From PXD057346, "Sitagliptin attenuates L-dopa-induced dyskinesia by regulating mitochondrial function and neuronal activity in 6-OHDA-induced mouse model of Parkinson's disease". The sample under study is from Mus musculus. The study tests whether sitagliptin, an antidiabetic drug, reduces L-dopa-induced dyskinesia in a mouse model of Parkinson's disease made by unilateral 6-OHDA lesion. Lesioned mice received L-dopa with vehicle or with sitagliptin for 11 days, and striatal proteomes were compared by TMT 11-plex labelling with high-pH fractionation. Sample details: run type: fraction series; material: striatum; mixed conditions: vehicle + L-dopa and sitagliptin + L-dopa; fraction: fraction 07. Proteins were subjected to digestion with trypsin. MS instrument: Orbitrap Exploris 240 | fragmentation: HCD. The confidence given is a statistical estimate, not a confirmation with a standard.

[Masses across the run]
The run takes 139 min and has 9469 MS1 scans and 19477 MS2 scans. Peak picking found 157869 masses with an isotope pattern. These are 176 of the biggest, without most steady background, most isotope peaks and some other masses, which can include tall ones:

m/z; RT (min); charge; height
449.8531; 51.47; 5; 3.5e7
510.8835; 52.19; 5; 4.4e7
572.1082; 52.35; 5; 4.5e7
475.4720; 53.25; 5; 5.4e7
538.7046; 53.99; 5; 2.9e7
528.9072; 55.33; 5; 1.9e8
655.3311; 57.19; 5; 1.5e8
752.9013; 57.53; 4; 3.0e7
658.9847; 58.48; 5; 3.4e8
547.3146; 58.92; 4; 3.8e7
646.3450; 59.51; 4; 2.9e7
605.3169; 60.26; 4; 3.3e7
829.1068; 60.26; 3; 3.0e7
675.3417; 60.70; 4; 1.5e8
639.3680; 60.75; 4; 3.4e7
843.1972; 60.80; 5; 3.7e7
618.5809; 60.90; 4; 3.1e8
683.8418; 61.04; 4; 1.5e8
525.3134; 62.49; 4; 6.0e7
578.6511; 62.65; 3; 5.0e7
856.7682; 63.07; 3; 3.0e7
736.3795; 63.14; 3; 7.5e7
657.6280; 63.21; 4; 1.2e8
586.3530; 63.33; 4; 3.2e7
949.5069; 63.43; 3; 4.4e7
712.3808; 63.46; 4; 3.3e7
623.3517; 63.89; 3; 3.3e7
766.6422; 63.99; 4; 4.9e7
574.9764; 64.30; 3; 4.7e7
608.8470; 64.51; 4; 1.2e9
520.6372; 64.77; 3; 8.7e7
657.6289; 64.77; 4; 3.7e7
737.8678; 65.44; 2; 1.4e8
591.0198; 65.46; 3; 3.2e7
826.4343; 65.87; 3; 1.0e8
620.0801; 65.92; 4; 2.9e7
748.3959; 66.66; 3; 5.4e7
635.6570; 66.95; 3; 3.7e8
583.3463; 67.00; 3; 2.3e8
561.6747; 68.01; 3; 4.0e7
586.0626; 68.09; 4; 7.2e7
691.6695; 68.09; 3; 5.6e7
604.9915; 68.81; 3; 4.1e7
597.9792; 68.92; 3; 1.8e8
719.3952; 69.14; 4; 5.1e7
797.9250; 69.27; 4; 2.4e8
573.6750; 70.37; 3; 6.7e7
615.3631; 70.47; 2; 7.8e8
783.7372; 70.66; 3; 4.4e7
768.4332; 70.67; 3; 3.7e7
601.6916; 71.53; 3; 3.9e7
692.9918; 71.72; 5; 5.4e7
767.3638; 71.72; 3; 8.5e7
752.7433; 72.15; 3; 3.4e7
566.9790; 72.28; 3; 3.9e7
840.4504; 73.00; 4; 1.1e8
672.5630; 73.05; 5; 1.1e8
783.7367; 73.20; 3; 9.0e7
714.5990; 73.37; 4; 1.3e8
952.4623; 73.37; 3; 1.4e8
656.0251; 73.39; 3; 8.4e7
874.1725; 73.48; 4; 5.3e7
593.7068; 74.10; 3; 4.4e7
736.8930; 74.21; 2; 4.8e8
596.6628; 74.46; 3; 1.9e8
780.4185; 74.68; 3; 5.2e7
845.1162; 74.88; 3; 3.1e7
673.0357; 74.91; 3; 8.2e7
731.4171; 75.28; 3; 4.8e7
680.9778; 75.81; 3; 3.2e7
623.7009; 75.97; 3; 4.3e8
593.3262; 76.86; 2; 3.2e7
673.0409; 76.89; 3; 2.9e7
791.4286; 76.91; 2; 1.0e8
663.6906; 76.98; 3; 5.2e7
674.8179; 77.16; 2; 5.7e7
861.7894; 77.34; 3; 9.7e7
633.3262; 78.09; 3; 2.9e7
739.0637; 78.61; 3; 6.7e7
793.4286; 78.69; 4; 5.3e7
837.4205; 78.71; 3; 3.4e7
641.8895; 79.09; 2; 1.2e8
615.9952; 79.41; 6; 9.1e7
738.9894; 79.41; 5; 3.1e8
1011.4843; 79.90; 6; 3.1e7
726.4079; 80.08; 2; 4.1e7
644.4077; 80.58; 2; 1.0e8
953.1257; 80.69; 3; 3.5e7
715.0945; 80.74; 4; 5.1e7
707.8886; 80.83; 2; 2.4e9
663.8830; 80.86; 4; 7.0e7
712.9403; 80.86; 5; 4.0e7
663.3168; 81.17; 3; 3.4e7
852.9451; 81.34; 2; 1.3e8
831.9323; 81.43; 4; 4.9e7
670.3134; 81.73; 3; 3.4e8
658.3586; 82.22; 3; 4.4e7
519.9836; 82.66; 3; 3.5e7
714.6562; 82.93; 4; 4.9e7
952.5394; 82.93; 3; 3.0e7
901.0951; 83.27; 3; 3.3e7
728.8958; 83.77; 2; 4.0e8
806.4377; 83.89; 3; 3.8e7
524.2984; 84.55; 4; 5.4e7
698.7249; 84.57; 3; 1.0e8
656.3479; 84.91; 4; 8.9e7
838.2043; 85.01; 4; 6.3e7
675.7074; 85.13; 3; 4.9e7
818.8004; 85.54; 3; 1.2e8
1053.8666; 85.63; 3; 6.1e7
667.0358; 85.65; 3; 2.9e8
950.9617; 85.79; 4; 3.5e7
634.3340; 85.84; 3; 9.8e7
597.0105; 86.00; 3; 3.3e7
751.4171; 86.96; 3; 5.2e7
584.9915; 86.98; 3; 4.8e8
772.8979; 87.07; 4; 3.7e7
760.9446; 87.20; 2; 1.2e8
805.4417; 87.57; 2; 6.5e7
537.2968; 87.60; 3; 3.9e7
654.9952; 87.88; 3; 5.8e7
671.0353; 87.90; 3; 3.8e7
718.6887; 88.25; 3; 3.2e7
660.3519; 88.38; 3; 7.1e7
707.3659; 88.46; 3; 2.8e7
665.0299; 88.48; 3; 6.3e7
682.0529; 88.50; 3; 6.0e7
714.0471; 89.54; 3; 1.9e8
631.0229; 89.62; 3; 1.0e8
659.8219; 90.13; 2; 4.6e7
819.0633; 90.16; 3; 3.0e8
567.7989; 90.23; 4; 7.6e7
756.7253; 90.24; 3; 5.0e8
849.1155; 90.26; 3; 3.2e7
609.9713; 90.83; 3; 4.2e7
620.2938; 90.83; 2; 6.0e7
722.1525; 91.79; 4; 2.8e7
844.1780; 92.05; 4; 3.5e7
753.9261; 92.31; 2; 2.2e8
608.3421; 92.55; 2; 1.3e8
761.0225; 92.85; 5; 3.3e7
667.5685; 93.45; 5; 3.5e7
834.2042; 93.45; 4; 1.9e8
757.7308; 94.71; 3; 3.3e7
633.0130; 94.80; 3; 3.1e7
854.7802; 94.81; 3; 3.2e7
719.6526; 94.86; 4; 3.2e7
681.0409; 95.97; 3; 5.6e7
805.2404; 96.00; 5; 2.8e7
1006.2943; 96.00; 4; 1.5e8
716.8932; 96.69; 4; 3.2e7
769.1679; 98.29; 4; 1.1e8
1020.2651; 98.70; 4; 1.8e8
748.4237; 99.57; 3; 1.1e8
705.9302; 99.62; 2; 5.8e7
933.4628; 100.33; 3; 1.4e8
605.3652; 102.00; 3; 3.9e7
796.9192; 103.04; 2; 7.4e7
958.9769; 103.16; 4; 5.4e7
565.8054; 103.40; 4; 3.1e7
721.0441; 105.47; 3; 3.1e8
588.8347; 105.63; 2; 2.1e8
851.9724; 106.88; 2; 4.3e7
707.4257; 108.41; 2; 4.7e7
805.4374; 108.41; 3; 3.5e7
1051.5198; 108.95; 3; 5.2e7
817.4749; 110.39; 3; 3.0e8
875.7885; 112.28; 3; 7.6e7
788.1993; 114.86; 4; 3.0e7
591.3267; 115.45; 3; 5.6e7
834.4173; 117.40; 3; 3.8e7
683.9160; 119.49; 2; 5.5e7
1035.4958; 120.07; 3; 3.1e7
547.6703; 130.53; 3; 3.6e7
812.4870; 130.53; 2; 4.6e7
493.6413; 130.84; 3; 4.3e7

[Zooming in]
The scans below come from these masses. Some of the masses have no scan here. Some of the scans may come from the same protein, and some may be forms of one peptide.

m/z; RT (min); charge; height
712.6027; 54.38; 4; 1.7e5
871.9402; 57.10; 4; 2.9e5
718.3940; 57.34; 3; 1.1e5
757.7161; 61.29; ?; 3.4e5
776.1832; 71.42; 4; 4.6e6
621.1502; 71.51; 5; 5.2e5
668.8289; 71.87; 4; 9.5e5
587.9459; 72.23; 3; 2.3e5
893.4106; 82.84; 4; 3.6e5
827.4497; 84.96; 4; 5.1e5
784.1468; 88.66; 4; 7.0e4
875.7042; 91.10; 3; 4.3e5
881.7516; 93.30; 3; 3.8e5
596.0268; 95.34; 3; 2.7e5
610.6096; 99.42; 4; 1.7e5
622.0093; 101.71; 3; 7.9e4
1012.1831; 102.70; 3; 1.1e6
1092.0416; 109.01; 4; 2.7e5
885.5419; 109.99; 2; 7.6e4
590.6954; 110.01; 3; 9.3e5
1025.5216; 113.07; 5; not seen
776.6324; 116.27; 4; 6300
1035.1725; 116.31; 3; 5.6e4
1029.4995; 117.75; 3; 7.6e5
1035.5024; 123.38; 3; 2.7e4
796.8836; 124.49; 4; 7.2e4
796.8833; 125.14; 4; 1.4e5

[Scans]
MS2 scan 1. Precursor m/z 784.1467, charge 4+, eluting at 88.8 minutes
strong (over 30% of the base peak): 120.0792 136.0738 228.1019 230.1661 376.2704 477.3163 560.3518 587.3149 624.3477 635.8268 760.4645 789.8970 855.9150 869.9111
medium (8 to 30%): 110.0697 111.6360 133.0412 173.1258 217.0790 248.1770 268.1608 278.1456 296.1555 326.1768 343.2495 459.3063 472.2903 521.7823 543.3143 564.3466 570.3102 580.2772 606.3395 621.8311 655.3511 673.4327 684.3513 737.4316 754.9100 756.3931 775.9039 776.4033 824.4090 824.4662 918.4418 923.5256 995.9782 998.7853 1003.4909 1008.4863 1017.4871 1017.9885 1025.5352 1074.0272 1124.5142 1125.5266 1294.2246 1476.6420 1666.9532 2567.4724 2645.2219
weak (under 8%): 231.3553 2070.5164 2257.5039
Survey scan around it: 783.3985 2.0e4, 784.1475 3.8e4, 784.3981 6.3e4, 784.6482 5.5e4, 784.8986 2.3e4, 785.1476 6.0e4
Marked peaks: [(376.2704, "y(1) +K(+229.16)"), (477.3163, "y(2) +T"), (624.3477, "y(3) +M(+15.99)"), (737.4316, "y(4) +L"), (824.4662, "y(5) +S"), (343.2495, "b(1) +(+229.16)-I"), (472.2903, "b(2) +E"), (587.3149, "b(3) +N(+0.98)"), (521.7823, "b(7)(2+)"), (570.3102, "b(8)(2+) +P"), (635.8268, "b(9)(2+) +M"), (684.3513, "b(10)(2+) +P"), (789.8970, "b(12)(2+) +PN"), (869.9111, "b(13)(2+) +C(+57.02)"), (918.4418, "b(14)(2+) +P"), (1017.4871, "b(16)(2+) +PT"), (1074.0272, "b(17)(2+) +L"), (459.3063, "y(2)-H2O"), (560.3518, "y(3)-CH4SO"), (606.3395, "y(3)-H2O"), (673.4327, "y(4)-CH4SO"), (760.4645, "y(5)-CH4SO"), (923.5256, "y(6)-CH4SO"), (1025.5352, "b(7)-NH3"), (1008.4863, "b(16)-H2O(2+)"), (278.1456, "internal PPT-H2O"), (296.1555, "internal PPT"), (133.0412, "immonium C(cam)"), (136.0738, "immonium Y"), (230.1661, "whole tag"), (1017.9885, "b(16)(2+) iso1")]
Rank 1: (+229.16)-IEN(+0.98)GERLPMPPNC(+57.02)PPTLYSLM(+15.99)TK(+229.16)
Probability: 99%
Protein: Focal adhesion kinase 1 (Ptk2, P34152)

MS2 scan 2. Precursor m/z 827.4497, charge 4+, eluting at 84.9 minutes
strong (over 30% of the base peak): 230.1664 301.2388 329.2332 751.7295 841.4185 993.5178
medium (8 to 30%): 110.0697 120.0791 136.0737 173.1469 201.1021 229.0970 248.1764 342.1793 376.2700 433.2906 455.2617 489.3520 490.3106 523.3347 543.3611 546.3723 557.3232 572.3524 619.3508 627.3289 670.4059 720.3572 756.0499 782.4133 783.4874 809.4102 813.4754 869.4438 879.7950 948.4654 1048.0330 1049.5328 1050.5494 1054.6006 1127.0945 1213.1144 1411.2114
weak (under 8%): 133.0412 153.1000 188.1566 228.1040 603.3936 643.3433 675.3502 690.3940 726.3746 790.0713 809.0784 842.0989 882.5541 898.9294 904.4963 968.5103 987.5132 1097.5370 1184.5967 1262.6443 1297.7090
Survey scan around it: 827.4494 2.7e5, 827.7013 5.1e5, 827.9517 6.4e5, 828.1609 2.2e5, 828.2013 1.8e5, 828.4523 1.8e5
Marked peaks: [(376.2700, "y(1) +K(+229.16)"), (433.2906, "y(2) +G"), (619.3508, "y(4) +GE"), (782.4133, "y(5) +Y"), (869.4438, "y(6) +S"), (968.5103, "y(7) +V"), (627.3289, "y(9)(2+) +RE"), (720.3572, "y(11)(2+) +GE"), (841.4185, "y(13)(2+) +LE"), (898.9294, "y(14)(2+) +D"), (948.4654, "y(15)(2+) +V"), (1127.0945, "y(16)(2+) +K(+229.16)"), (751.7295, "y(16)(3+)"), (1184.5967, "y(17)(2+) +N(+0.98)"), (790.0713, "y(17)(3+)"), (1213.1144, "y(18)(2+) +G"), (809.0784, "y(18)(3+)"), (1262.6443, "y(19)(2+) +V"), (842.0989, "y(19)(3+)"), (879.7950, "y(20)(3+) +L"), (993.5178, "y(23)(3+) +PMI"), (329.2332, "b(1) +(+229.16)-V"), (557.3232, "b(3) +PM"), (670.4059, "b(4) +I"), (783.4874, "b(5) +L"), (882.5541, "b(6) +V"), (1054.6006, "b(8) +GN(+0.98)"), (813.4754, "b(11)(2+) +K(+229.16)VD"), (301.2388, "a(1)"), (201.1021, "internal PM-CO"), (229.0970, "internal PM"), (342.1793, "internal PMI"), (455.2617, "internal PMIL"), (572.3524, "internal N(+0.98)K(+229.16)V"), (136.0737, "immonium Y"), (230.1664, "whole tag"), (809.4102, "y(18)(3+) iso1")]
Rank 1: (+229.16)-VPMILVGN(+0.98)K(+229.16)VDLEGEREVSYGEGK(+229.16)
Probability: 99%
Protein: Ras-related protein Rap-2b (Rap2b, P61226)

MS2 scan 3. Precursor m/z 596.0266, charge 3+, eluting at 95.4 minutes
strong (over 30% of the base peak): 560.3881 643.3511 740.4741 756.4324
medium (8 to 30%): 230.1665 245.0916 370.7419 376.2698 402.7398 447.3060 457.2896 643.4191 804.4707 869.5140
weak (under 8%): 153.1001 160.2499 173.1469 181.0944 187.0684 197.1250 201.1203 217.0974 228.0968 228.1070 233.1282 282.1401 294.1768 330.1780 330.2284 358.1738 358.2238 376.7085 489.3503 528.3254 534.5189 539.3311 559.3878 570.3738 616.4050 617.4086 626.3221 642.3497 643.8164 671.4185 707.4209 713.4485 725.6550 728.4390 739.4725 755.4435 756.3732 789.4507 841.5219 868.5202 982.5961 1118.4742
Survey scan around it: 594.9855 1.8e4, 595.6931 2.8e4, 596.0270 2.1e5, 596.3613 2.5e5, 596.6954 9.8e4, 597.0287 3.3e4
Marked peaks: [(376.2698, "y(1) +K(+229.16)"), (447.3060, "y(2) +A"), (560.3881, "y(3) +L"), (707.4209, "y(4) +M(+15.99)"), (804.4707, "y(5) +P"), (402.7398, "y(5)(2+)"), (358.2238, "b(1) +(+229.16)-Q"), (457.2896, "b(2) +V"), (528.3254, "b(3) +A"), (643.3511, "b(4) +D"), (756.4324, "b(5) +I"), (869.5140, "b(6) +I"), (982.5961, "b(7) +L"), (643.4191, "y(4)-CH4SO"), (740.4741, "y(5)-CH4SO"), (370.7419, "y(5)-CH4SO(2+)"), (626.3221, "b(4)-NH3"), (330.2284, "a(1)"), (728.4390, "a(5)"), (841.5219, "a(6)"), (187.0684, "internal AD"), (217.0974, "internal PM(+15.99)-CO"), (245.0916, "internal PM(+15.99)"), (358.1738, "internal LPM(+15.99)"), (230.1665, "whole tag")]
Rank 1: (+229.16)-QVADIILPM(+15.99)LAK(+229.16)
Probability: 99%
Protein: Huntingtin (Htt, P42859)

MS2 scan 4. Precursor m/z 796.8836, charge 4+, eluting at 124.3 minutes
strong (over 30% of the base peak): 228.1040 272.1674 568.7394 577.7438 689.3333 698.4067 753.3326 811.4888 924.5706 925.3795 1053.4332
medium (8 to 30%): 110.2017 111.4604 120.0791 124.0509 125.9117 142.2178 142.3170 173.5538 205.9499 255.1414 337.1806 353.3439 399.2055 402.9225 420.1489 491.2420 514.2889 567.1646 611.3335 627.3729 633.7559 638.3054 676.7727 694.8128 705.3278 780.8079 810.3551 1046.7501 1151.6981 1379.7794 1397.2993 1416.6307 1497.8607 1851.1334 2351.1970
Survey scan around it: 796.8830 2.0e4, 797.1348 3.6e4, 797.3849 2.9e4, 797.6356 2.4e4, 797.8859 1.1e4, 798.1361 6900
Marked peaks: [(272.1674, "y(2) +PR"), (514.2889, "y(4) +LE"), (627.3729, "y(5) +L"), (698.4067, "y(6) +A"), (811.4888, "y(7) +L"), (924.5706, "y(8) +L"), (1151.6981, "y(10) +QV"), (491.2420, "b(2) +(+229.16)-NM(+15.99)"), (638.3054, "b(3) +F"), (753.3326, "b(4) +D"), (810.3551, "b(5) +G"), (925.3795, "b(6) +D"), (1053.4332, "b(7) +Q"), (255.1414, "y(2)-NH3"), (689.3333, "b(4)-CH4SO"), (420.1489, "internal SGM(+15.99)Q"), (120.0791, "immonium F")]
Rank 1: (+229.16)-NM(+15.99)FDGDQTESC(+57.02)LVSGM(+15.99)QVLLALLEPR
Probability: 99%
Protein: Serine/threonine-protein phosphatase 6 regulatory subunit 2 (Ppp6r2, Q8R3Q2)

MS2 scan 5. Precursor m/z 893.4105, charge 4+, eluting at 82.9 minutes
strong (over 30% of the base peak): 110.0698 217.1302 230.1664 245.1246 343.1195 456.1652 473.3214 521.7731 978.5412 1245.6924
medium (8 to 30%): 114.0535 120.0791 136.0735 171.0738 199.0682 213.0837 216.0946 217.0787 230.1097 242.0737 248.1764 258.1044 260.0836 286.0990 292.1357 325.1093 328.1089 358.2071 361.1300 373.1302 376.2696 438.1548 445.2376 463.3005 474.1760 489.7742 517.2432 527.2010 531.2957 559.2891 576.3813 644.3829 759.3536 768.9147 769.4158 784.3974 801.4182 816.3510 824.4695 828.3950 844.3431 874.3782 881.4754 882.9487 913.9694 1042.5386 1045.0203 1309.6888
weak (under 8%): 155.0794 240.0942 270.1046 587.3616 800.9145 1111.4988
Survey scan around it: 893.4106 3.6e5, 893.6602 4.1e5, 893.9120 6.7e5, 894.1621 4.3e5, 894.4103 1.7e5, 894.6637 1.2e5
Marked peaks: [(376.2696, "y(1) +K(+229.16)"), (473.3214, "y(2) +P"), (587.3616, "y(3) +N"), (644.3829, "y(4) +G"), (1042.5386, "y(8)"), (521.7731, "y(8)(2+)"), (1309.6888, "y(11) +PGL"), (800.9145, "y(14)(2+) +PGH"), (114.0535, "b(1) +(+42.01)-A"), (171.0738, "b(2) +G"), (258.1044, "b(3) +S"), (373.1302, "b(4) +D"), (474.1760, "b(5) +T"), (824.4695, "y(6)-CH4SO"), (978.5412, "y(8)-CH4SO"), (489.7742, "y(8)-CH4SO(2+)"), (1245.6924, "y(11)-CH4SO"), (768.9147, "y(14)-CH4SO(2+)"), (240.0942, "b(3)-H2O"), (456.1652, "b(5)-H2O"), (527.2010, "b(6)-H2O"), (230.1097, "a(3)"), (155.0794, "internal GP"), (199.0682, "internal DT-H2O"), (213.0837, "internal DP"), (216.0946, "internal SQ"), (217.0787, "internal DT"), (217.1302, "internal PF-CO"), (242.0737, "internal GSD-H2O"), (245.1246, "internal PF"), (260.0836, "internal GSD"), (270.1046, "internal DGP"), (292.1357, "internal PGH"), (328.1089, "internal DDP"), (358.2071, "internal PFL"), (361.1300, "internal GSDT"), (445.2376, "internal PFLS"), (559.2891, "internal PGHPGL"), (110.0698, "immonium H"), (120.0791, "immonium F"), (230.1664, "whole tag"), (801.4182, "y(14)(2+) iso1")]
Rank 1: (+42.01)-AGSDTAPFLSQADDPDDGPAPGHPGLPGPM(+15.99)GNPK(+229.16)
Probability: 90%
Protein: Protein spinster homolog 1 (Spns1, Q8R0G7)

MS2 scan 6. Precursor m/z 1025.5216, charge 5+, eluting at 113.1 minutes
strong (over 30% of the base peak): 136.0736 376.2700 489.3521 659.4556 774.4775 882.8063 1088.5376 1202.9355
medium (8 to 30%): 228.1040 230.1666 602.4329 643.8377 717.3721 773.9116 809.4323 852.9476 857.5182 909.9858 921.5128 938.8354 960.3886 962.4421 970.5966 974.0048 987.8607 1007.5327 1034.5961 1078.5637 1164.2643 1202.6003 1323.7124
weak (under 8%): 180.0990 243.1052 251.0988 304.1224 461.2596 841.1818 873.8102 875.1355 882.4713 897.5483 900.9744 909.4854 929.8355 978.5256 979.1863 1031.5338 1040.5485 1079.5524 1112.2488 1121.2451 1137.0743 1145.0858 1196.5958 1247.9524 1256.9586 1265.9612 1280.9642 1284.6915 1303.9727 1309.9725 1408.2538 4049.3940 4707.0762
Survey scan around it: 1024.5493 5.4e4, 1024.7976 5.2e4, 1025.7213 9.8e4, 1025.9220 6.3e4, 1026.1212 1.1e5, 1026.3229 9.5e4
Marked peaks: -
Rank 1: unassigned

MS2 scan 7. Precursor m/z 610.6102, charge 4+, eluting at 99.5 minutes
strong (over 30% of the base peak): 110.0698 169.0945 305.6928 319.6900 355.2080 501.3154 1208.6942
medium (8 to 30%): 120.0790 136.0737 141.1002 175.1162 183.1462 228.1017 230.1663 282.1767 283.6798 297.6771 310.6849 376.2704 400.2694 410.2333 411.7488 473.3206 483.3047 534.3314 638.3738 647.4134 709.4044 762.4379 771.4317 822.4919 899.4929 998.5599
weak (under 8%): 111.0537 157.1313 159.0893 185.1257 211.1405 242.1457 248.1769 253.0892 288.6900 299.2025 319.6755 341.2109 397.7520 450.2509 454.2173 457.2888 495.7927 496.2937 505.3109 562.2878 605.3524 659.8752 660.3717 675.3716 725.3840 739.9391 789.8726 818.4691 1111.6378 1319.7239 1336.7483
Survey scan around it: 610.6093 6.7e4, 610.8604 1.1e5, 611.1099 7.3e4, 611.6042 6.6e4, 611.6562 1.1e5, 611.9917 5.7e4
Marked peaks: [(175.1162, "y(1) +R"), (534.3314, "y(4) +FVL"), (647.4134, "y(5) +L"), (762.4379, "y(6) +D"), (899.4929, "y(7) +H"), (450.2509, "y(7)(2+)"), (998.5599, "y(8) +V"), (1111.6378, "y(9) +I"), (1208.6942, "y(10) +P"), (1336.7483, "y(11) +Q"), (400.2694, "b(2) +(+229.16)-AV"), (501.3154, "b(3) +T"), (638.3738, "b(4) +H"), (319.6900, "b(4)(2+)"), (709.4044, "b(5) +A"), (355.2080, "b(5)(2+)"), (822.4919, "b(6) +I"), (411.7488, "b(6)(2+)"), (495.7927, "b(8)(2+) +PA"), (1319.7239, "y(11)-NH3"), (659.8752, "y(11)-H2O(2+)"), (660.3717, "y(11)-NH3(2+)"), (483.3047, "b(3)-H2O"), (310.6849, "b(4)-H2O(2+)"), (473.3206, "a(3)"), (141.1002, "internal PA-CO"), (157.1313, "internal AI-CO"), (169.0945, "internal PA"), (183.1462, "internal IP-CO"), (185.1257, "internal AI"), (211.1405, "internal IP"), (242.1457, "internal LQ"), (253.0892, "internal HD"), (282.1767, "internal AIP"), (410.2333, "internal PALQ"), (562.2878, "internal PIVHD"), (675.3716, "internal PIVHDL"), (110.0698, "immonium H"), (120.0790, "immonium F"), (230.1663, "whole tag"), (496.2937, "b(8)(2+) iso1")]
Rank 1: (+229.16)-AVTHAIPALQPIVHDLFVLR
Probability: 99%
Protein: Huntingtin (Htt, P42859)

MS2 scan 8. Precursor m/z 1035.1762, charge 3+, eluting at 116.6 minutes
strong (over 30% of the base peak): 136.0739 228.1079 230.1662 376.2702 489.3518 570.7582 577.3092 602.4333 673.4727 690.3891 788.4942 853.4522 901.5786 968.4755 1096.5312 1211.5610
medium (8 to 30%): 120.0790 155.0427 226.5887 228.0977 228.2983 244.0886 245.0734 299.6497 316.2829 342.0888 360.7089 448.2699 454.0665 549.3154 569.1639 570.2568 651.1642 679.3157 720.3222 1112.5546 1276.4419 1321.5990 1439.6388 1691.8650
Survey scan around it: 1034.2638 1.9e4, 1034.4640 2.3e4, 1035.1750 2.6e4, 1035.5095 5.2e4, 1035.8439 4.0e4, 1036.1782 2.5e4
Marked peaks: [(376.2702, "y(1) +K(+229.16)"), (489.3518, "y(2) +L"), (602.4333, "y(3) +L"), (673.4727, "y(4) +A"), (788.4942, "y(5) +D"), (901.5786, "y(6) +L"), (448.2699, "b(2) +(+229.16)-AF"), (577.3092, "b(3) +E"), (690.3891, "b(4) +L"), (853.4522, "b(5) +Y"), (968.4755, "b(6) +D"), (1096.5312, "b(7) +Q"), (1211.5610, "b(8) +D"), (1439.6388, "b(11) +GNG"), (549.3154, "a(3)"), (244.0886, "internal DQ"), (245.0734, "internal DE"), (120.0790, "immonium F"), (136.0739, "immonium Y"), (230.1662, "whole tag")]
Rank 1: (+229.16)-AFELYDQDGNGYIDENELDALLK(+229.16)
Probability: 99%
Protein: Calbindin (Calb1, P12658)

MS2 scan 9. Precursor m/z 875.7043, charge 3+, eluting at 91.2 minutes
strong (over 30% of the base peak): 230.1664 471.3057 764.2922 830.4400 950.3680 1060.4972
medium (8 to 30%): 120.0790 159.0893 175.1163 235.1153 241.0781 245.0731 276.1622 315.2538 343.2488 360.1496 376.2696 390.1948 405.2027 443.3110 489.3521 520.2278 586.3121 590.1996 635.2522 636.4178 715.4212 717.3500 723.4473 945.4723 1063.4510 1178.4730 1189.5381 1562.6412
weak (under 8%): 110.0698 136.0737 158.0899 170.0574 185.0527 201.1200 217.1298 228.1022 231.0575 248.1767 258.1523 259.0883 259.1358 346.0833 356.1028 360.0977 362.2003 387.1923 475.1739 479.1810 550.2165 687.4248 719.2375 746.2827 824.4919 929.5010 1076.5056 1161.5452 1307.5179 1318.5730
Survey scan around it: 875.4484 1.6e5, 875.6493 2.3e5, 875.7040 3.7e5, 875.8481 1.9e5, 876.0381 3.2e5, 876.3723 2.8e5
Marked peaks: [(175.1163, "y(1) +R"), (276.1622, "y(2) +T"), (405.2027, "y(3) +E"), (520.2278, "y(4) +D"), (635.2522, "y(5) +D"), (764.2922, "y(6) +E"), (950.3680, "y(7) +W"), (1063.4510, "y(8) +I"), (1178.4730, "y(9) +D"), (1307.5179, "y(10) +E"), (343.2488, "b(1) +(+229.16)-I"), (471.3057, "b(2) +Q"), (715.4212, "b(4) +PF"), (830.4400, "b(5) +D"), (945.4723, "b(6) +D"), (1060.4972, "b(7) +D"), (1189.5381, "b(8) +E"), (1318.5730, "b(9) +E"), (1562.6412, "b(11) +ED"), (158.0899, "y(1)-NH3"), (258.1523, "y(2)-H2O"), (259.1358, "y(2)-NH3"), (387.1923, "y(3)-H2O"), (746.2827, "y(6)-H2O"), (315.2538, "a(1)"), (443.3110, "a(2)"), (687.4248, "a(4)"), (1161.5452, "a(8)"), (231.0575, "internal DD"), (241.0781, "internal EE-H2O"), (245.0731, "internal DE"), (259.0883, "internal EE"), (346.0833, "internal DDD"), (360.0977, "internal DDE"), (360.1496, "internal PFD"), (475.1739, "internal PFDD"), (590.1996, "internal PFDDD"), (719.2375, "internal PFDDDE"), (120.0790, "immonium F"), (159.0893, "immonium W"), (230.1664, "whole tag")]
Rank 1: (+229.16)-IQPFDDDEEEDIWEDDETR
Probability: 99%
Protein: Serine/threonine-protein phosphatase 6 regulatory subunit 2 (Ppp6r2, Q8R3Q2)

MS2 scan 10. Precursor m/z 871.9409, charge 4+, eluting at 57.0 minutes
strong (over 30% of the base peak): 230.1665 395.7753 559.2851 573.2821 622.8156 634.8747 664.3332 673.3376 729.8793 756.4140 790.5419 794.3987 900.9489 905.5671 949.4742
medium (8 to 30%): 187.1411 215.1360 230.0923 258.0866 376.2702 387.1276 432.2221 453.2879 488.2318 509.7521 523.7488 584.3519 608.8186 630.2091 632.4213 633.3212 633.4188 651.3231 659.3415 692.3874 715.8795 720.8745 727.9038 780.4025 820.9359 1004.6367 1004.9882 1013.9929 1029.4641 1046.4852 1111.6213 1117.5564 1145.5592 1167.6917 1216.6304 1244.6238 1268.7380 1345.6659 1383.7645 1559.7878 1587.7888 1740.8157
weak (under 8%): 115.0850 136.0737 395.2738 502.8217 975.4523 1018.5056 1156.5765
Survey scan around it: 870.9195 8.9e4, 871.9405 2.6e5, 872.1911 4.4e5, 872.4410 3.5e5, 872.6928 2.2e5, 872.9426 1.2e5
Marked peaks: [(376.2702, "y(1) +K(+229.16)"), (790.5419, "y(3) +GK(+229.16)"), (395.7753, "y(3)(2+)"), (905.5671, "y(4) +N(+0.98)"), (453.2879, "y(4)(2+)"), (1004.6367, "y(5) +V"), (502.8217, "y(5)(2+)"), (1167.6917, "y(6) +Y"), (584.3519, "y(6)(2+)"), (1268.7380, "y(7) +T"), (634.8747, "y(7)(2+)"), (1383.7645, "y(8) +D"), (692.3874, "y(8)(2+)"), (727.9038, "y(9)(2+) +A"), (756.4140, "y(10)(2+) +G"), (820.9359, "y(11)(2+) +E"), (900.9489, "y(12)(2+) +C(+57.02)"), (949.4742, "y(13)(2+) +P"), (633.3212, "y(13)(3+)"), (1013.9929, "y(14)(2+) +E"), (1018.5056, "y(25)(3+)"), (432.2221, "b(2) +(+229.16)-SD"), (975.4523, "b(8)"), (488.2318, "b(8)(2+)"), (1046.4852, "b(9) +A"), (523.7488, "b(9)(2+)"), (1145.5592, "b(10) +V"), (573.2821, "b(10)(2+)"), (1244.6238, "b(11) +V"), (622.8156, "b(11)(2+)"), (1345.6659, "b(12) +T"), (673.3376, "b(12)(2+)"), (729.8793, "b(13)(2+) +L"), (1587.7888, "b(14) +E"), (794.3987, "b(14)(2+)"), (1004.9882, "y(14)-H2O(2+)"), (1029.4641, "b(9)-NH3"), (664.3332, "b(12)-H2O(2+)"), (720.8745, "b(13)-H2O(2+)"), (1117.5564, "a(10)"), (1216.6304, "a(11)"), (1559.7878, "a(14)"), (187.1411, "internal TL-CO"), (215.1360, "internal TL"), (230.0923, "internal PC(+57.02)-CO"), (258.0866, "internal PC(+57.02)"), (387.1276, "internal EPC(+57.02)"), (630.2091, "internal PC(+57.02)EGAD"), (136.0737, "immonium Y"), (230.1665, "whole tag")]
Rank 1: (+229.16)-SDSRGGGEAVVTLEPC(+57.02)EGADTYVN(+0.98)GK(+229.16)K(+229.16)
Probability: 99%
Protein: Kinesin-like protein KIF1A (Kif1a, P33173)

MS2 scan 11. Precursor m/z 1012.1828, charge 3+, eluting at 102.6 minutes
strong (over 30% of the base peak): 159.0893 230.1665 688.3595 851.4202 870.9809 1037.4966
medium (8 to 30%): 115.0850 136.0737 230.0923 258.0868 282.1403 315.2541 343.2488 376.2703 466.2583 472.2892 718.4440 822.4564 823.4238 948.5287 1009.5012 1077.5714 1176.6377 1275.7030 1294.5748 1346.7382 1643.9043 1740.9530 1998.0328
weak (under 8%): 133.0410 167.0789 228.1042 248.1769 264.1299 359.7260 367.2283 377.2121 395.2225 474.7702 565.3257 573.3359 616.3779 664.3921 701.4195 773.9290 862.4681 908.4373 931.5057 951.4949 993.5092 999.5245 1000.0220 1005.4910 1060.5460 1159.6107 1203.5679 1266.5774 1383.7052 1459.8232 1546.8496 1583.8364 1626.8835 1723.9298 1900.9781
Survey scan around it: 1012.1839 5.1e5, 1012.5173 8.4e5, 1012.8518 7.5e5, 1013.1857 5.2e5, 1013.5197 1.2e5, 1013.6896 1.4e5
Marked peaks: [(376.2703, "y(1) +K(+229.16)"), (718.4440, "y(3) +WR"), (359.7260, "y(3)(2+)"), (948.5287, "y(5) +TE"), (474.7702, "y(5)(2+)"), (1077.5714, "y(6) +E"), (1176.6377, "y(7) +V"), (1275.7030, "y(8) +V"), (1346.7382, "y(9) +A"), (1459.8232, "y(10) +L"), (1546.8496, "y(11) +S"), (773.9290, "y(11)(2+)"), (1643.9043, "y(12) +P"), (822.4564, "y(12)(2+)"), (1740.9530, "y(13) +P"), (870.9809, "y(13)(2+)"), (1900.9781, "y(14) +C(+57.02)"), (1998.0328, "y(15) +P"), (999.5245, "y(15)(2+)"), (343.2488, "b(1) +(+229.16)-I"), (472.2892, "b(2) +E"), (573.3359, "b(3) +T"), (688.3595, "b(4) +D"), (851.4202, "b(5) +Y"), (1037.4966, "b(6) +W"), (1294.5748, "b(8) +PC(+57.02)"), (701.4195, "y(3)-NH3"), (931.5057, "y(5)-NH3"), (466.2583, "y(5)-NH3(2+)"), (1060.5460, "y(6)-NH3"), (1159.6107, "y(7)-NH3"), (1626.8835, "y(12)-NH3"), (1723.9298, "y(13)-NH3"), (862.4681, "y(13)-NH3(2+)"), (315.2541, "a(1)"), (823.4238, "a(5)"), (1009.5012, "a(6)"), (1266.5774, "a(8)"), (230.0923, "internal PC(+57.02)-CO"), (258.0868, "internal PC(+57.02)"), (264.1299, "internal PPS-H2O"), (282.1403, "internal PPS"), (395.2225, "internal PPSL"), (565.3257, "internal PPSLAV"), (133.0410, "immonium C(cam)"), (136.0737, "immonium Y"), (159.0893, "immonium W"), (230.1665, "whole tag"), (1000.0220, "y(15)(2+) iso1")]
Rank 1: (+229.16)-IETDYWPC(+57.02)PPSLAVVETEWRK(+229.16)
Probability: 99%
Protein: Dematin (Dmtn, Q9WV69)

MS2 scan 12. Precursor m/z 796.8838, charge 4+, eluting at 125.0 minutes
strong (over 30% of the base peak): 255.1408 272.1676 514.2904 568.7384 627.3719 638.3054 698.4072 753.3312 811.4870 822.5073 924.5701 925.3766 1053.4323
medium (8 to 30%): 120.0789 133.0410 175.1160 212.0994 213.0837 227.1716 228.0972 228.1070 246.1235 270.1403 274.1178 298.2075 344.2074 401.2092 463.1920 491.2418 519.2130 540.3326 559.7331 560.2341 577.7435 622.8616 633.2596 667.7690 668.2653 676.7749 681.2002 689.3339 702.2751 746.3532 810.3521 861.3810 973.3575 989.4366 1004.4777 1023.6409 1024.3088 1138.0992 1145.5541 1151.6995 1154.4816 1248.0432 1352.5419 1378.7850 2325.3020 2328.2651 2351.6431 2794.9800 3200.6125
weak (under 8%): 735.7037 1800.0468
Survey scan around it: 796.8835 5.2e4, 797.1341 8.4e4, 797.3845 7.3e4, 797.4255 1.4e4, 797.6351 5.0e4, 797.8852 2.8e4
Same precursor as scan 4. The peaks in common include scan 4's b(7), y(2), y(4), y(5), y(6), y(7), y(8) and y(10).
Marked peaks: [(175.1160, "y(1) +R"), (272.1676, "y(2) +P"), (401.2092, "y(3) +E"), (514.2904, "y(4) +L"), (627.3719, "y(5) +L"), (698.4072, "y(6) +A"), (811.4870, "y(7) +L"), (924.5701, "y(8) +L"), (1023.6409, "y(9) +V"), (1151.6995, "y(10) +Q"), (344.2074, "b(1) +(+229.16)-N"), (491.2418, "b(2) +M(+15.99)"), (638.3054, "b(3) +F"), (753.3312, "b(4) +D"), (810.3521, "b(5) +G"), (925.3766, "b(6) +D"), (1053.4323, "b(7) +Q"), (1154.4816, "b(8) +T"), (255.1408, "y(2)-NH3"), (1378.7850, "y(13)-CH4SO"), (689.3339, "b(4)-CH4SO"), (746.3532, "b(5)-CH4SO"), (861.3810, "b(6)-CH4SO"), (989.4366, "b(7)-CH4SO"), (1352.5419, "b(10)-H2O"), (227.1716, "internal LL"), (246.1235, "internal C(+57.02)L-CO"), (274.1178, "internal C(+57.02)L"), (298.2075, "internal LLA"), (120.0789, "immonium F"), (133.0410, "immonium C(cam)")]
Rank 1: (+229.16)-NM(+15.99)FDGDQTESC(+57.02)LVSGM(+15.99)QVLLALLEPR
Probability: 99%
Protein: Serine/threonine-protein phosphatase 6 regulatory subunit 2 (Ppp6r2, Q8R3Q2)

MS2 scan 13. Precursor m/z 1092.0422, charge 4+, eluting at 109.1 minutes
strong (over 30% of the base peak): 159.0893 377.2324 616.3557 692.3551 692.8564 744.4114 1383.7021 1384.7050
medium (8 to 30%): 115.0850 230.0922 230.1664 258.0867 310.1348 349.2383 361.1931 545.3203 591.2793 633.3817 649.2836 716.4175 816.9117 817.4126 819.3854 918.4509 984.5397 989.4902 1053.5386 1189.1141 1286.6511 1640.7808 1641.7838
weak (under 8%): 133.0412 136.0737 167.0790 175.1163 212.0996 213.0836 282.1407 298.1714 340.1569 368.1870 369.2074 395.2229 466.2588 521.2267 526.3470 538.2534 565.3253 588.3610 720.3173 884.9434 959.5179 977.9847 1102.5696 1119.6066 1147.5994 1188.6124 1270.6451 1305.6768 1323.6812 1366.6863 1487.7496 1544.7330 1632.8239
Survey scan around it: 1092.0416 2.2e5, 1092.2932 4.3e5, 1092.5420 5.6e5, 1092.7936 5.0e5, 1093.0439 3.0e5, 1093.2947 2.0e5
Marked peaks: [(175.1163, "y(1) +R"), (361.1931, "y(2) +W"), (591.2793, "y(4) +TE"), (720.3173, "y(5) +E"), (819.3854, "y(6) +V"), (918.4509, "y(7) +V"), (989.4902, "y(8) +A"), (1102.5696, "y(9) +L"), (1286.6511, "y(11) +PS"), (1383.7021, "y(12) +P"), (692.3551, "y(12)(2+)"), (1640.7808, "y(14) +PC(+57.02)"), (377.2324, "b(1) +(+229.16)-F"), (545.3203, "b(3) +PA"), (616.3557, "b(4) +A"), (744.4114, "b(5) +Q"), (1053.5386, "b(8) +PPD"), (959.5179, "b(14)(2+)"), (1188.6124, "b(18)(2+)"), (1366.6863, "y(12)-NH3"), (349.2383, "a(1)"), (588.3610, "a(4)"), (716.4175, "a(5)"), (212.0996, "internal PN"), (213.0836, "internal PD"), (230.0922, "internal PC(+57.02)-CO"), (258.0867, "internal PC(+57.02)"), (282.1407, "internal PPS"), (298.1714, "internal PSL"), (310.1348, "internal PPD"), (340.1569, "internal PNQ"), (368.1870, "internal PAAQ"), (369.2074, "internal PSLA"), (395.2229, "internal PPSL"), (466.2588, "internal PPSLA"), (521.2267, "internal PPDPN"), (526.3470, "internal PAK(+229.16)"), (565.3253, "internal PPSLAV"), (649.2836, "internal PPDPNQ"), (133.0412, "immonium C(cam)"), (136.0737, "immonium Y"), (159.0893, "immonium W"), (230.1664, "whole tag"), (692.8564, "y(12)(2+) iso1"), (1189.1141, "b(18)(2+) iso1"), (1384.7050, "y(12) iso1"), (1641.7838, "y(14) iso1")]
Rank 1: (+229.16)-FPAAQPPDPNQPAK(+229.16)IETDYWPC(+57.02)PPSLAVVETEWR
Probability: 99%
Protein: Dematin (Dmtn, Q9WV69)

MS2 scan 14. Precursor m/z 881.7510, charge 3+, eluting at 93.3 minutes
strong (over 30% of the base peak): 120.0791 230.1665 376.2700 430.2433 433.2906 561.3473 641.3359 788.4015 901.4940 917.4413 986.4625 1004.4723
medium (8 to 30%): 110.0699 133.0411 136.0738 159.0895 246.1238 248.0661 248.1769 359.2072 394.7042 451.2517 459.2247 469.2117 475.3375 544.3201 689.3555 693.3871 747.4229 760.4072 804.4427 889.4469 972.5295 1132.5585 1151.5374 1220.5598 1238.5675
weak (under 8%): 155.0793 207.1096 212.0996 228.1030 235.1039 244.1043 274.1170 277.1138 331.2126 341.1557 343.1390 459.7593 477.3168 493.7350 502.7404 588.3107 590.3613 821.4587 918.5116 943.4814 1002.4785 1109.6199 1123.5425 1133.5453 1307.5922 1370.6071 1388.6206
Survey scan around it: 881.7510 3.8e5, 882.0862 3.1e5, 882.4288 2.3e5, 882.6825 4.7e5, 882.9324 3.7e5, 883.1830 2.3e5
Marked peaks: [(376.2700, "y(1) +K(+229.16)"), (433.2906, "y(2) +G"), (561.3473, "y(3) +Q"), (747.4229, "y(4) +W"), (804.4427, "y(5) +G"), (901.4940, "y(6) +P"), (451.2517, "y(6)(2+)"), (972.5295, "y(7) +A"), (1132.5585, "y(8) +C(+57.02)"), (359.2072, "b(1) +(+229.16)-E"), (430.2433, "b(2) +A"), (641.3359, "b(4) +PN"), (788.4015, "b(5) +F"), (917.4413, "b(6) +E"), (1004.4723, "b(7) +S"), (1151.5374, "b(8) +F"), (1238.5675, "b(9) +S"), (544.3201, "y(3)-NH3"), (986.4625, "b(7)-H2O"), (1220.5598, "b(9)-H2O"), (331.2126, "a(1)"), (760.4072, "a(5)"), (889.4469, "a(6)"), (1123.5425, "a(8)"), (155.0793, "internal PG"), (207.1096, "internal SF-CO"), (212.0996, "internal PN"), (235.1039, "internal SF"), (244.1043, "internal GW"), (246.1238, "internal C(+57.02)L-CO"), (248.0661, "internal SC(+57.02)"), (274.1170, "internal C(+57.02)L"), (277.1138, "internal FE"), (341.1557, "internal PGW"), (469.2117, "internal PGWQ"), (120.0791, "immonium F"), (133.0411, "immonium C(cam)"), (159.0895, "immonium W"), (230.1665, "whole tag")]
Rank 1: (+229.16)-EAPNFESFSC(+57.02)LC(+57.02)APGWQGK(+229.16)
Probability: 99%
Protein: Neurogenic locus notch homolog protein 2 (Notch2, O35516)

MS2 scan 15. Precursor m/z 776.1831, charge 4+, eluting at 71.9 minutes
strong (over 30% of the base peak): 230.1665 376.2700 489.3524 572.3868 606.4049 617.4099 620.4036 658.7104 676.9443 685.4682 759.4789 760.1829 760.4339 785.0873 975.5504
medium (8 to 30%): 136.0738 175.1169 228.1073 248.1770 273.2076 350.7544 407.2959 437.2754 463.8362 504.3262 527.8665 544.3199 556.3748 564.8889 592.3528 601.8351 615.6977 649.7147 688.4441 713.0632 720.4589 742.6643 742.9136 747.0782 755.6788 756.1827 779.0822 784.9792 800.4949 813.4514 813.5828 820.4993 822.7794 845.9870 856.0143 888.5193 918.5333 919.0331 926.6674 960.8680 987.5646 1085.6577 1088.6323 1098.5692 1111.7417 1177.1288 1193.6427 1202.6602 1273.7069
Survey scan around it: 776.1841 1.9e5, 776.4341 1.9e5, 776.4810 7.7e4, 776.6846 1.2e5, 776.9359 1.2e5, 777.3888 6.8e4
Marked peaks: [(376.2700, "y(1) +K(+229.16)"), (489.3524, "y(2) +L"), (437.2754, "b(4)(2+)"), (544.3199, "b(6)(2+) +VD"), (1202.6602, "b(7) +D"), (601.8351, "b(7)(2+)"), (615.6977, "b(11)(3+)"), (987.5646, "b(12)(2+) +E"), (658.7104, "b(12)(3+)"), (713.0632, "b(13)(3+) +Y"), (1177.1288, "b(15)(2+) +TD"), (785.0873, "b(15)(3+)"), (822.7794, "b(16)(3+) +L"), (572.3868, "y(3)-CH4SO"), (685.4682, "y(4)-CH4SO"), (800.4949, "y(5)-CH4SO"), (1193.6427, "y(8)-CH4SO"), (273.2076, "a(1)"), (760.1829, "p-CH4SO(4+)"), (136.0738, "immonium Y"), (230.1665, "whole tag"), (760.4339, "p-CH4SO(4+) iso1")]
Rank 1: (+229.16)-ANK(+229.16)TVDDTK(+229.16)LAEYTDLM(+15.99)LK(+229.16)
Probability: 99%
Protein: Calbindin (Calb1, P12658)
Another precursor seems to contribute: (+229.16)-K(+229.16)LILQGQLSEAALQK(+229.16)/3 at m/z 776.48, with y(2) 504.3262, y(3) 617.4099, y(4) 688.4441, y(5) 759.4789, b(3) 813.5828, y(6) 888.5193, b(4) 926.6674, y(7) 975.5504, y(8) 1088.6323, b(6) 1111.7417, y(10) 1273.7069

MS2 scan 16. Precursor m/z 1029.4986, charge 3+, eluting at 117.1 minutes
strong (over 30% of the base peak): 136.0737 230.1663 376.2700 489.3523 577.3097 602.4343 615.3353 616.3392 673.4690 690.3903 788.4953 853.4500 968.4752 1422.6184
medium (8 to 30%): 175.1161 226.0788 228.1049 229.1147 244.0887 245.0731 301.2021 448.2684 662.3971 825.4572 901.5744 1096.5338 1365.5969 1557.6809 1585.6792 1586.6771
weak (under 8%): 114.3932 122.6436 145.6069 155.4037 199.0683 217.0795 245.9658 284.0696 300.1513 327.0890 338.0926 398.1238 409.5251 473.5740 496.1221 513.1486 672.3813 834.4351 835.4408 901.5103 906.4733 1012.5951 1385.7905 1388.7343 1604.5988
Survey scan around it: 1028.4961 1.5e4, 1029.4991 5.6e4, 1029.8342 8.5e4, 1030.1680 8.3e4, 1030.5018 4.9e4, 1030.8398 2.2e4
Compared with scan 8, this peptide measures about 17.03 Da lighter. Shared peaks include scan 8's b(6), b(7), y(1), y(2), y(3), y(4), y(5) and y(6). Moved by the same mass: scan 8's b(11) to 1422.6184.
Marked peaks: [(376.2700, "y(1) +K(+229.16)"), (489.3523, "y(2) +L"), (602.4343, "y(3) +L"), (673.4690, "y(4) +A"), (788.4953, "y(5) +D"), (901.5744, "y(6) +L"), (1388.7343, "y(10)"), (301.2021, "b(1) +(+229.16)-A"), (448.2684, "b(2) +F"), (577.3097, "b(3) +E"), (690.3903, "b(4) +L"), (853.4500, "b(5) +Y"), (968.4752, "b(6) +D"), (1096.5338, "b(7) +Q"), (1365.5969, "b(10) +DGN(-17.03)"), (1422.6184, "b(11) +G"), (1585.6792, "b(12) +Y"), (672.3813, "b(4)-H2O"), (835.4408, "b(5)-H2O"), (662.3971, "a(4)"), (825.4572, "a(5)"), (1557.6809, "a(12)"), (217.0795, "internal DE-CO"), (229.1147, "internal ID"), (244.0887, "internal DQ"), (245.0731, "internal DE"), (300.1513, "internal LDA"), (327.0890, "internal DGN(-17.03)G"), (398.1238, "internal QDGN(-17.03)"), (136.0737, "immonium Y"), (230.1663, "whole tag"), (1586.6771, "b(12) iso1")]
Rank 1: (+229.16)-AFELYDQDGN(-17.03)GYIDENELDALLK(+229.16)
Probability: 70%
Protein: Calbindin (Calb1, P12658), if the peptide is right

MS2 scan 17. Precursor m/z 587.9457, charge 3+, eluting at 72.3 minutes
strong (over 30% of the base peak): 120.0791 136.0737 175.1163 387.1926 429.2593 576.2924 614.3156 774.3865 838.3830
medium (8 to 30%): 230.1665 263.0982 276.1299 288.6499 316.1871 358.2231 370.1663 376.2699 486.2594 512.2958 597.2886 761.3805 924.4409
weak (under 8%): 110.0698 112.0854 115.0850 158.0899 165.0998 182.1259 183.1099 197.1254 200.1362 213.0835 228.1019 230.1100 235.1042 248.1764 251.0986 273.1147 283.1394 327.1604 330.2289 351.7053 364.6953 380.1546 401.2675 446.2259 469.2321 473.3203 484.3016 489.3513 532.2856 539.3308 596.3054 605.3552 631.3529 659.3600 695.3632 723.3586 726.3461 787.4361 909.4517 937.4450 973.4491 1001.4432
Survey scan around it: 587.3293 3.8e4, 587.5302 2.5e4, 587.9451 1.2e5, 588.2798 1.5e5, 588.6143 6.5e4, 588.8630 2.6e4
Marked peaks: [(175.1163, "y(1) +R"), (387.1926, "y(3) +PD"), (486.2594, "y(4) +V"), (614.3156, "y(5) +Q"), (761.3805, "y(6) +F"), (924.4409, "y(7) +Y"), (358.2231, "b(1) +(+229.16)-Q"), (429.2593, "b(2) +A"), (576.2924, "b(3) +M(+15.99)"), (723.3586, "b(4) +F"), (838.3830, "b(5) +D"), (1001.4432, "b(6) +Y"), (158.0899, "y(1)-NH3"), (273.1147, "y(2)-NH3"), (370.1663, "y(3)-NH3"), (469.2321, "y(4)-NH3"), (596.3054, "y(5)-H2O"), (597.2886, "y(5)-NH3"), (512.2958, "b(3)-CH4SO"), (659.3600, "b(4)-CH4SO"), (774.3865, "b(5)-CH4SO"), (937.4450, "b(6)-CH4SO"), (330.2289, "a(1)"), (401.2675, "a(2)"), (695.3632, "a(4)"), (973.4491, "a(6)"), (197.1254, "internal VP"), (213.0835, "internal PD"), (235.1042, "internal FD-CO"), (263.0982, "internal FD"), (276.1299, "internal FQ"), (112.0854, "immonium R-NH3"), (120.0791, "immonium F"), (136.0737, "immonium Y"), (230.1665, "whole tag")]
Rank 1: (+229.16)-QAM(+15.99)FDYFQVPDR
Probability: 99%
Protein: N-acetyl-D-glucosamine kinase (Nagk, Q9QZ08)

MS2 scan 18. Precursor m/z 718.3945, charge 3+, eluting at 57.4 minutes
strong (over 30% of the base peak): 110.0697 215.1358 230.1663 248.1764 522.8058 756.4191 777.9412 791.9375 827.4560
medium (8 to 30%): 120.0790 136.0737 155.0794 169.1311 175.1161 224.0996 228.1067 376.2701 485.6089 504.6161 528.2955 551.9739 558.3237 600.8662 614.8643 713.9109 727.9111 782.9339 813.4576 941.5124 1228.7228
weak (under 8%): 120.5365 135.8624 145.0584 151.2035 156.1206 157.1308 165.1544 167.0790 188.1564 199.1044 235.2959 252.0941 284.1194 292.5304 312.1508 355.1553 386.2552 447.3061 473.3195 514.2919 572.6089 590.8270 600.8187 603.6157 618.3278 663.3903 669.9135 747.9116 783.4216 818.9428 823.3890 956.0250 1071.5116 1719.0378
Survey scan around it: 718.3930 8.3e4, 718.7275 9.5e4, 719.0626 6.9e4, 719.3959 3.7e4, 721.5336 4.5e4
Marked peaks: [(215.1358, "y(2) +PV"), (522.8058, "b(5)(2+)"), (558.3237, "b(6)(2+) +A"), (1228.7228, "b(7) +L"), (614.8643, "b(7)(2+)"), (663.3903, "b(8)(2+) +P"), (727.9111, "b(9)(2+) +E"), (756.4191, "b(10)(2+) +G"), (791.9375, "b(11)(2+) +A"), (827.4560, "b(12)(2+) +A"), (941.5124, "b(14)(2+) +LN(+0.98)"), (514.2919, "b(5)-NH3(2+)"), (747.9116, "b(10)-NH3(2+)"), (782.9339, "b(11)-H2O(2+)"), (783.4216, "b(11)-NH3(2+)"), (818.9428, "b(12)-NH3(2+)"), (155.0794, "internal GP"), (284.1194, "internal PEG"), (355.1553, "internal PEGA"), (230.1663, "whole tag")]
Rank 1: (+229.16)-DRK(+229.16)ADALPEGAALN(+0.98)GPV
Probability: 90%
Protein: Serine/threonine-protein phosphatase 6 regulatory subunit 2 (Ppp6r2, Q8R3Q2)

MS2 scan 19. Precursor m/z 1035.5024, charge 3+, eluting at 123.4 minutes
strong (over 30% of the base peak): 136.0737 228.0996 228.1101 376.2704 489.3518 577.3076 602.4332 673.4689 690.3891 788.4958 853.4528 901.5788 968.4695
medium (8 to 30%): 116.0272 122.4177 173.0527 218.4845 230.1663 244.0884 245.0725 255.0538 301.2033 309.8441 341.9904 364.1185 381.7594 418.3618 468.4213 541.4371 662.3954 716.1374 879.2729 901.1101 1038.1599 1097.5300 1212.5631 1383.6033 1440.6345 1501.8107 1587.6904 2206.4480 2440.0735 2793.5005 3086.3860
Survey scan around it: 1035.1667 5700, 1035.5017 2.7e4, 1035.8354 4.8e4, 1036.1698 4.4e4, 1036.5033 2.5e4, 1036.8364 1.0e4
Against scan 8, the neutral mass is about 0.98 Da heavier. The peaks in common include that scan's b(5), b(6), y(1), y(2), y(3), y(4), y(5) and y(6). Shifted by that mass: that scan's b(7) to 1097.5300, b(11) to 1440.6345.
Marked peaks: [(376.2704, "y(1) +K(+229.16)"), (489.3518, "y(2) +L"), (602.4332, "y(3) +L"), (673.4689, "y(4) +A"), (788.4958, "y(5) +D"), (901.5788, "y(6) +L"), (1501.8107, "y(11)"), (301.2033, "b(1) +(+229.16)-A"), (577.3076, "b(3) +FE"), (690.3891, "b(4) +L"), (853.4528, "b(5) +Y"), (968.4695, "b(6) +D"), (1097.5300, "b(7) +Q(+0.98)"), (1383.6033, "b(10) +DGN"), (1440.6345, "b(11) +G"), (662.3954, "a(4)"), (173.0527, "internal DG"), (244.0884, "internal EN"), (245.0725, "internal DQ(+0.98)"), (136.0737, "immonium Y"), (230.1663, "whole tag")]
Rank 1: (+229.16)-AFELYDQ(+0.98)DGNGYIDENELDALLK(+229.16)
Probability: 75%
Other candidates: (+229.16)-AFELYDQDGN(+0.98)GYIDENELDALLK(+229.16) (25%)
Same sequence; the site is what is uncertain.
Protein: Calbindin (Calb1, P12658)

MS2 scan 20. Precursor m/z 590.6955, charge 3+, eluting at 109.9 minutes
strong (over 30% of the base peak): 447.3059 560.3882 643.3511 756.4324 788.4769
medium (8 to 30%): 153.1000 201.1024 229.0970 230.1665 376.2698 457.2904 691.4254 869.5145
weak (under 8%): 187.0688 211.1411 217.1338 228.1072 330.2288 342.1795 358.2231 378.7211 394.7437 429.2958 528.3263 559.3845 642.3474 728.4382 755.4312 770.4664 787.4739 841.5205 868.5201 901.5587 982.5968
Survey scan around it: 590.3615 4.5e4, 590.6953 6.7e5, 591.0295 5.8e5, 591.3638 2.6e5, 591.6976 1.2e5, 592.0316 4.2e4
Compared with scan 3, this peptide measures about 15.99 Da lighter. Shared peaks include that scan's b(3), b(4), b(5), b(6), b(7), y(1), y(2) and y(3). Shifted by that mass, divided by the ion's charge: scan 3's y(4) to 691.4254, y(5) to 788.4769, y(5)(2+) to 394.7437.
Marked peaks: [(376.2698, "y(1) +K(+229.16)"), (447.3059, "y(2) +A"), (560.3882, "y(3) +L"), (691.4254, "y(4) +M"), (788.4769, "y(5) +P"), (394.7437, "y(5)(2+)"), (901.5587, "y(6) +L"), (358.2231, "b(1) +(+229.16)-Q"), (457.2904, "b(2) +V"), (528.3263, "b(3) +A"), (643.3511, "b(4) +D"), (756.4324, "b(5) +I"), (869.5145, "b(6) +I"), (982.5968, "b(7) +L"), (330.2288, "a(1)"), (429.2958, "a(2)"), (728.4382, "a(5)"), (841.5205, "a(6)"), (187.0688, "internal AD"), (201.1024, "internal PM-CO"), (211.1411, "internal LP"), (229.0970, "internal PM"), (342.1795, "internal LPM"), (230.1665, "whole tag")]
Rank 1: (+229.16)-QVADIILPMLAK(+229.16)
Probability: 99%
Protein: Huntingtin (Htt, P42859)

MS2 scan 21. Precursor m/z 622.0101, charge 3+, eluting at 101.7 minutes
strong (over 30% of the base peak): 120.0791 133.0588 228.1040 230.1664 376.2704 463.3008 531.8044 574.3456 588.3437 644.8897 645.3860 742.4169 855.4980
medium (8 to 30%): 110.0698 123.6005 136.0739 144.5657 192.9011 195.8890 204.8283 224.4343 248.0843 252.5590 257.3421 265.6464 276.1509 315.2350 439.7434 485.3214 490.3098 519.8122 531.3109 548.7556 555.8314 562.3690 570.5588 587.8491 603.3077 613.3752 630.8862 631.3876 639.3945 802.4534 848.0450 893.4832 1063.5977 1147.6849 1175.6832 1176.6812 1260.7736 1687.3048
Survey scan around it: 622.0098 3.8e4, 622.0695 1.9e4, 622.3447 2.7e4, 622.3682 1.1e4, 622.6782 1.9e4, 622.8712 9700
Marked peaks: [(133.0588, "y(1) +N"), (248.0843, "y(2) +D"), (439.7434, "b(5)(2+)"), (531.8044, "b(7)(2+) +LA"), (1175.6832, "b(8) +L"), (588.3437, "b(8)(2+)"), (644.8897, "b(9)(2+) +I"), (645.3860, "b(3)-NH3"), (1147.6849, "a(8)"), (136.0739, "immonium Y"), (230.1664, "whole tag"), (1176.6812, "b(8) iso1")]
Rank 1: (+229.16)-LYRTDLALILSAGDN
Probability: 90%
Protein: Calbindin (Calb1, P12658)

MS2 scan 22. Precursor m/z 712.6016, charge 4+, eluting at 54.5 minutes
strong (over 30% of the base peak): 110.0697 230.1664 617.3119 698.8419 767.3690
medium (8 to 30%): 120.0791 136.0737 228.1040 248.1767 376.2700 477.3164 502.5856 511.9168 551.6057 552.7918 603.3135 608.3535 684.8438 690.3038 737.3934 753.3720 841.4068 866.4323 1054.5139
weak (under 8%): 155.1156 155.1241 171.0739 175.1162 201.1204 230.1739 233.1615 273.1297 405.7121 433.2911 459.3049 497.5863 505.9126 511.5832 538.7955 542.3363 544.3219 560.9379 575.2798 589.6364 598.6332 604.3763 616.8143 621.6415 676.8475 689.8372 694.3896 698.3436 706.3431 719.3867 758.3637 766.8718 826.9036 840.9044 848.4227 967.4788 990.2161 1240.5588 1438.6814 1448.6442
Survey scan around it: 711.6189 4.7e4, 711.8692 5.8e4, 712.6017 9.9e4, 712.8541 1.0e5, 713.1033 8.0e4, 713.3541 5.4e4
Marked peaks: [(376.2700, "y(1) +K(+229.16)"), (477.3164, "y(2) +T"), (608.3535, "y(3) +M"), (737.3934, "y(4) +E"), (866.4323, "y(5) +E"), (967.4788, "y(6) +T"), (1054.5139, "y(7) +S"), (575.2798, "b(3) +(+229.16)-SEE"), (690.3038, "b(4) +D"), (552.7918, "b(6)(2+) +GK(+229.16)"), (617.3119, "b(7)(2+) +E"), (698.8419, "b(8)(2+) +Y"), (767.3690, "b(9)(2+) +H"), (511.9168, "b(9)(3+)"), (840.9044, "b(10)(2+) +F"), (560.9379, "b(10)(3+)"), (598.6332, "b(11)(3+) +I"), (459.3049, "y(2)-H2O"), (719.3867, "y(4)-H2O"), (848.4227, "y(5)-H2O"), (689.8372, "b(8)-H2O(2+)"), (758.3637, "b(9)-H2O(2+)"), (201.1204, "internal IS"), (544.3219, "internal GK(+229.16)E"), (110.0697, "immonium H"), (120.0791, "immonium F"), (136.0737, "immonium Y"), (230.1664, "whole tag"), (841.4068, "b(10)(2+) iso1")]
Rank 1: (+229.16)-SEEDGK(+229.16)EYHFISTEEMTK(+229.16)
Probability: 99%
Protein: 55 kDa erythrocyte membrane protein (Mpp1, P70290)

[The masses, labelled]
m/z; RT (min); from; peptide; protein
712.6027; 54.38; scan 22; (+229.16)-SEEDGK(+229.16)EYHFISTEEMTK(+229.16); Mpp1
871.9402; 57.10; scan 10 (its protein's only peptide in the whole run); (+229.16)-SDSRGGGEAVVTLEPC(+57.02)EGADTYVN(+0.98)GK(+229.16)K(+229.16); Kif1a (rests on one peptide)
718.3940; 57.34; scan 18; (+229.16)-DRK(+229.16)ADALPEGAALN(+0.98)GPV; Ppp6r2
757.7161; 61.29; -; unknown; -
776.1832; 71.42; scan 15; (+229.16)-ANK(+229.16)TVDDTK(+229.16)LAEYTDLM(+15.99)LK(+229.16); Calb1
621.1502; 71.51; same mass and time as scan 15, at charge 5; (+229.16)-ANK(+229.16)TVDDTK(+229.16)LAEYTDLM(+15.99)LK(+229.16); Calb1
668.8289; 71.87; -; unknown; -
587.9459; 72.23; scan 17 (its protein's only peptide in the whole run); (+229.16)-QAM(+15.99)FDYFQVPDR; Nagk (rests on one peptide)
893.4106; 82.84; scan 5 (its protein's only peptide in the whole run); (+42.01)-AGSDTAPFLSQADDPDDGPAPGHPGLPGPM(+15.99)GNPK(+229.16); Spns1 (rests on one peptide)
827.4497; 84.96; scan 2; (+229.16)-VPMILVGN(+0.98)K(+229.16)VDLEGEREVSYGEGK(+229.16); Rap2b
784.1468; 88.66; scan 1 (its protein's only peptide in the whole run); (+229.16)-IEN(+0.98)GERLPMPPNC(+57.02)PPTLYSLM(+15.99)TK(+229.16); Ptk2 (rests on one peptide)
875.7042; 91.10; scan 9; (+229.16)-IQPFDDDEEEDIWEDDETR; Ppp6r2
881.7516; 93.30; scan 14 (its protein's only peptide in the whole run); (+229.16)-EAPNFESFSC(+57.02)LC(+57.02)APGWQGK(+229.16); Notch2 (rests on one peptide)
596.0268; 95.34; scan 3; (+229.16)-QVADIILPM(+15.99)LAK(+229.16); Htt
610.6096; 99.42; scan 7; (+229.16)-AVTHAIPALQPIVHDLFVLR; Htt
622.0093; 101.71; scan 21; (+229.16)-LYRTDLALILSAGDN; Calb1
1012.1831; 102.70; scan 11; (+229.16)-IETDYWPC(+57.02)PPSLAVVETEWRK(+229.16); Dmtn
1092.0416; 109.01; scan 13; (+229.16)-FPAAQPPDPNQPAK(+229.16)IETDYWPC(+57.02)PPSLAVVETEWR; Dmtn
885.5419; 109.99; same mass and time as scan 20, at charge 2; (+229.16)-QVADIILPMLAK(+229.16); Htt
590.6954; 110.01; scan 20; (+229.16)-QVADIILPMLAK(+229.16); Htt
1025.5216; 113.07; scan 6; unknown; -
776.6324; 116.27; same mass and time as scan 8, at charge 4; (+229.16)-AFELYDQDGNGYIDENELDALLK(+229.16); Calb1
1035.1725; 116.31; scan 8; (+229.16)-AFELYDQDGNGYIDENELDALLK(+229.16); Calb1
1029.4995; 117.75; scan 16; (+229.16)-AFELYDQDGN(-17.03)GYIDENELDALLK(+229.16) (uncertain); Calb1, if the peptide is right
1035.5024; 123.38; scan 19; (+229.16)-AFELYDQ(+0.98)DGNGYIDENELDALLK(+229.16) (site uncertain); Calb1
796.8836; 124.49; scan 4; (+229.16)-NM(+15.99)FDGDQTESC(+57.02)LVSGM(+15.99)QVLLALLEPR; Ppp6r2
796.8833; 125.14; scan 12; (+229.16)-NM(+15.99)FDGDQTESC(+57.02)LVSGM(+15.99)QVLLALLEPR; Ppp6r2

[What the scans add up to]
- Scans 3, 7 and 20: 2 peptides of Huntingtin (Htt, P42859). These scans cover residues 1514-1533 and 1589-1600 of its 3119 residues.
- Scans 4, 9, 12 and 18: 3 peptides of Serine/threonine-protein phosphatase 6 regulatory subunit 2 (Ppp6r2, Q8R3Q2). These scans cover residues 254-279, 602-620 and 907-923 of its 923 residues.
- Scans 8, 15, 19 and 21: 3 peptides of Calbindin (Calb1, P12658). These scans cover residues 134-152, 194-216 and 247-261 of its 261 residues. Scan 16 may belong here too.
- Scans 11 and 13: 2 peptides of Dematin (Dmtn, Q9WV69). These scans cover residues 173-207 of its 405 residues.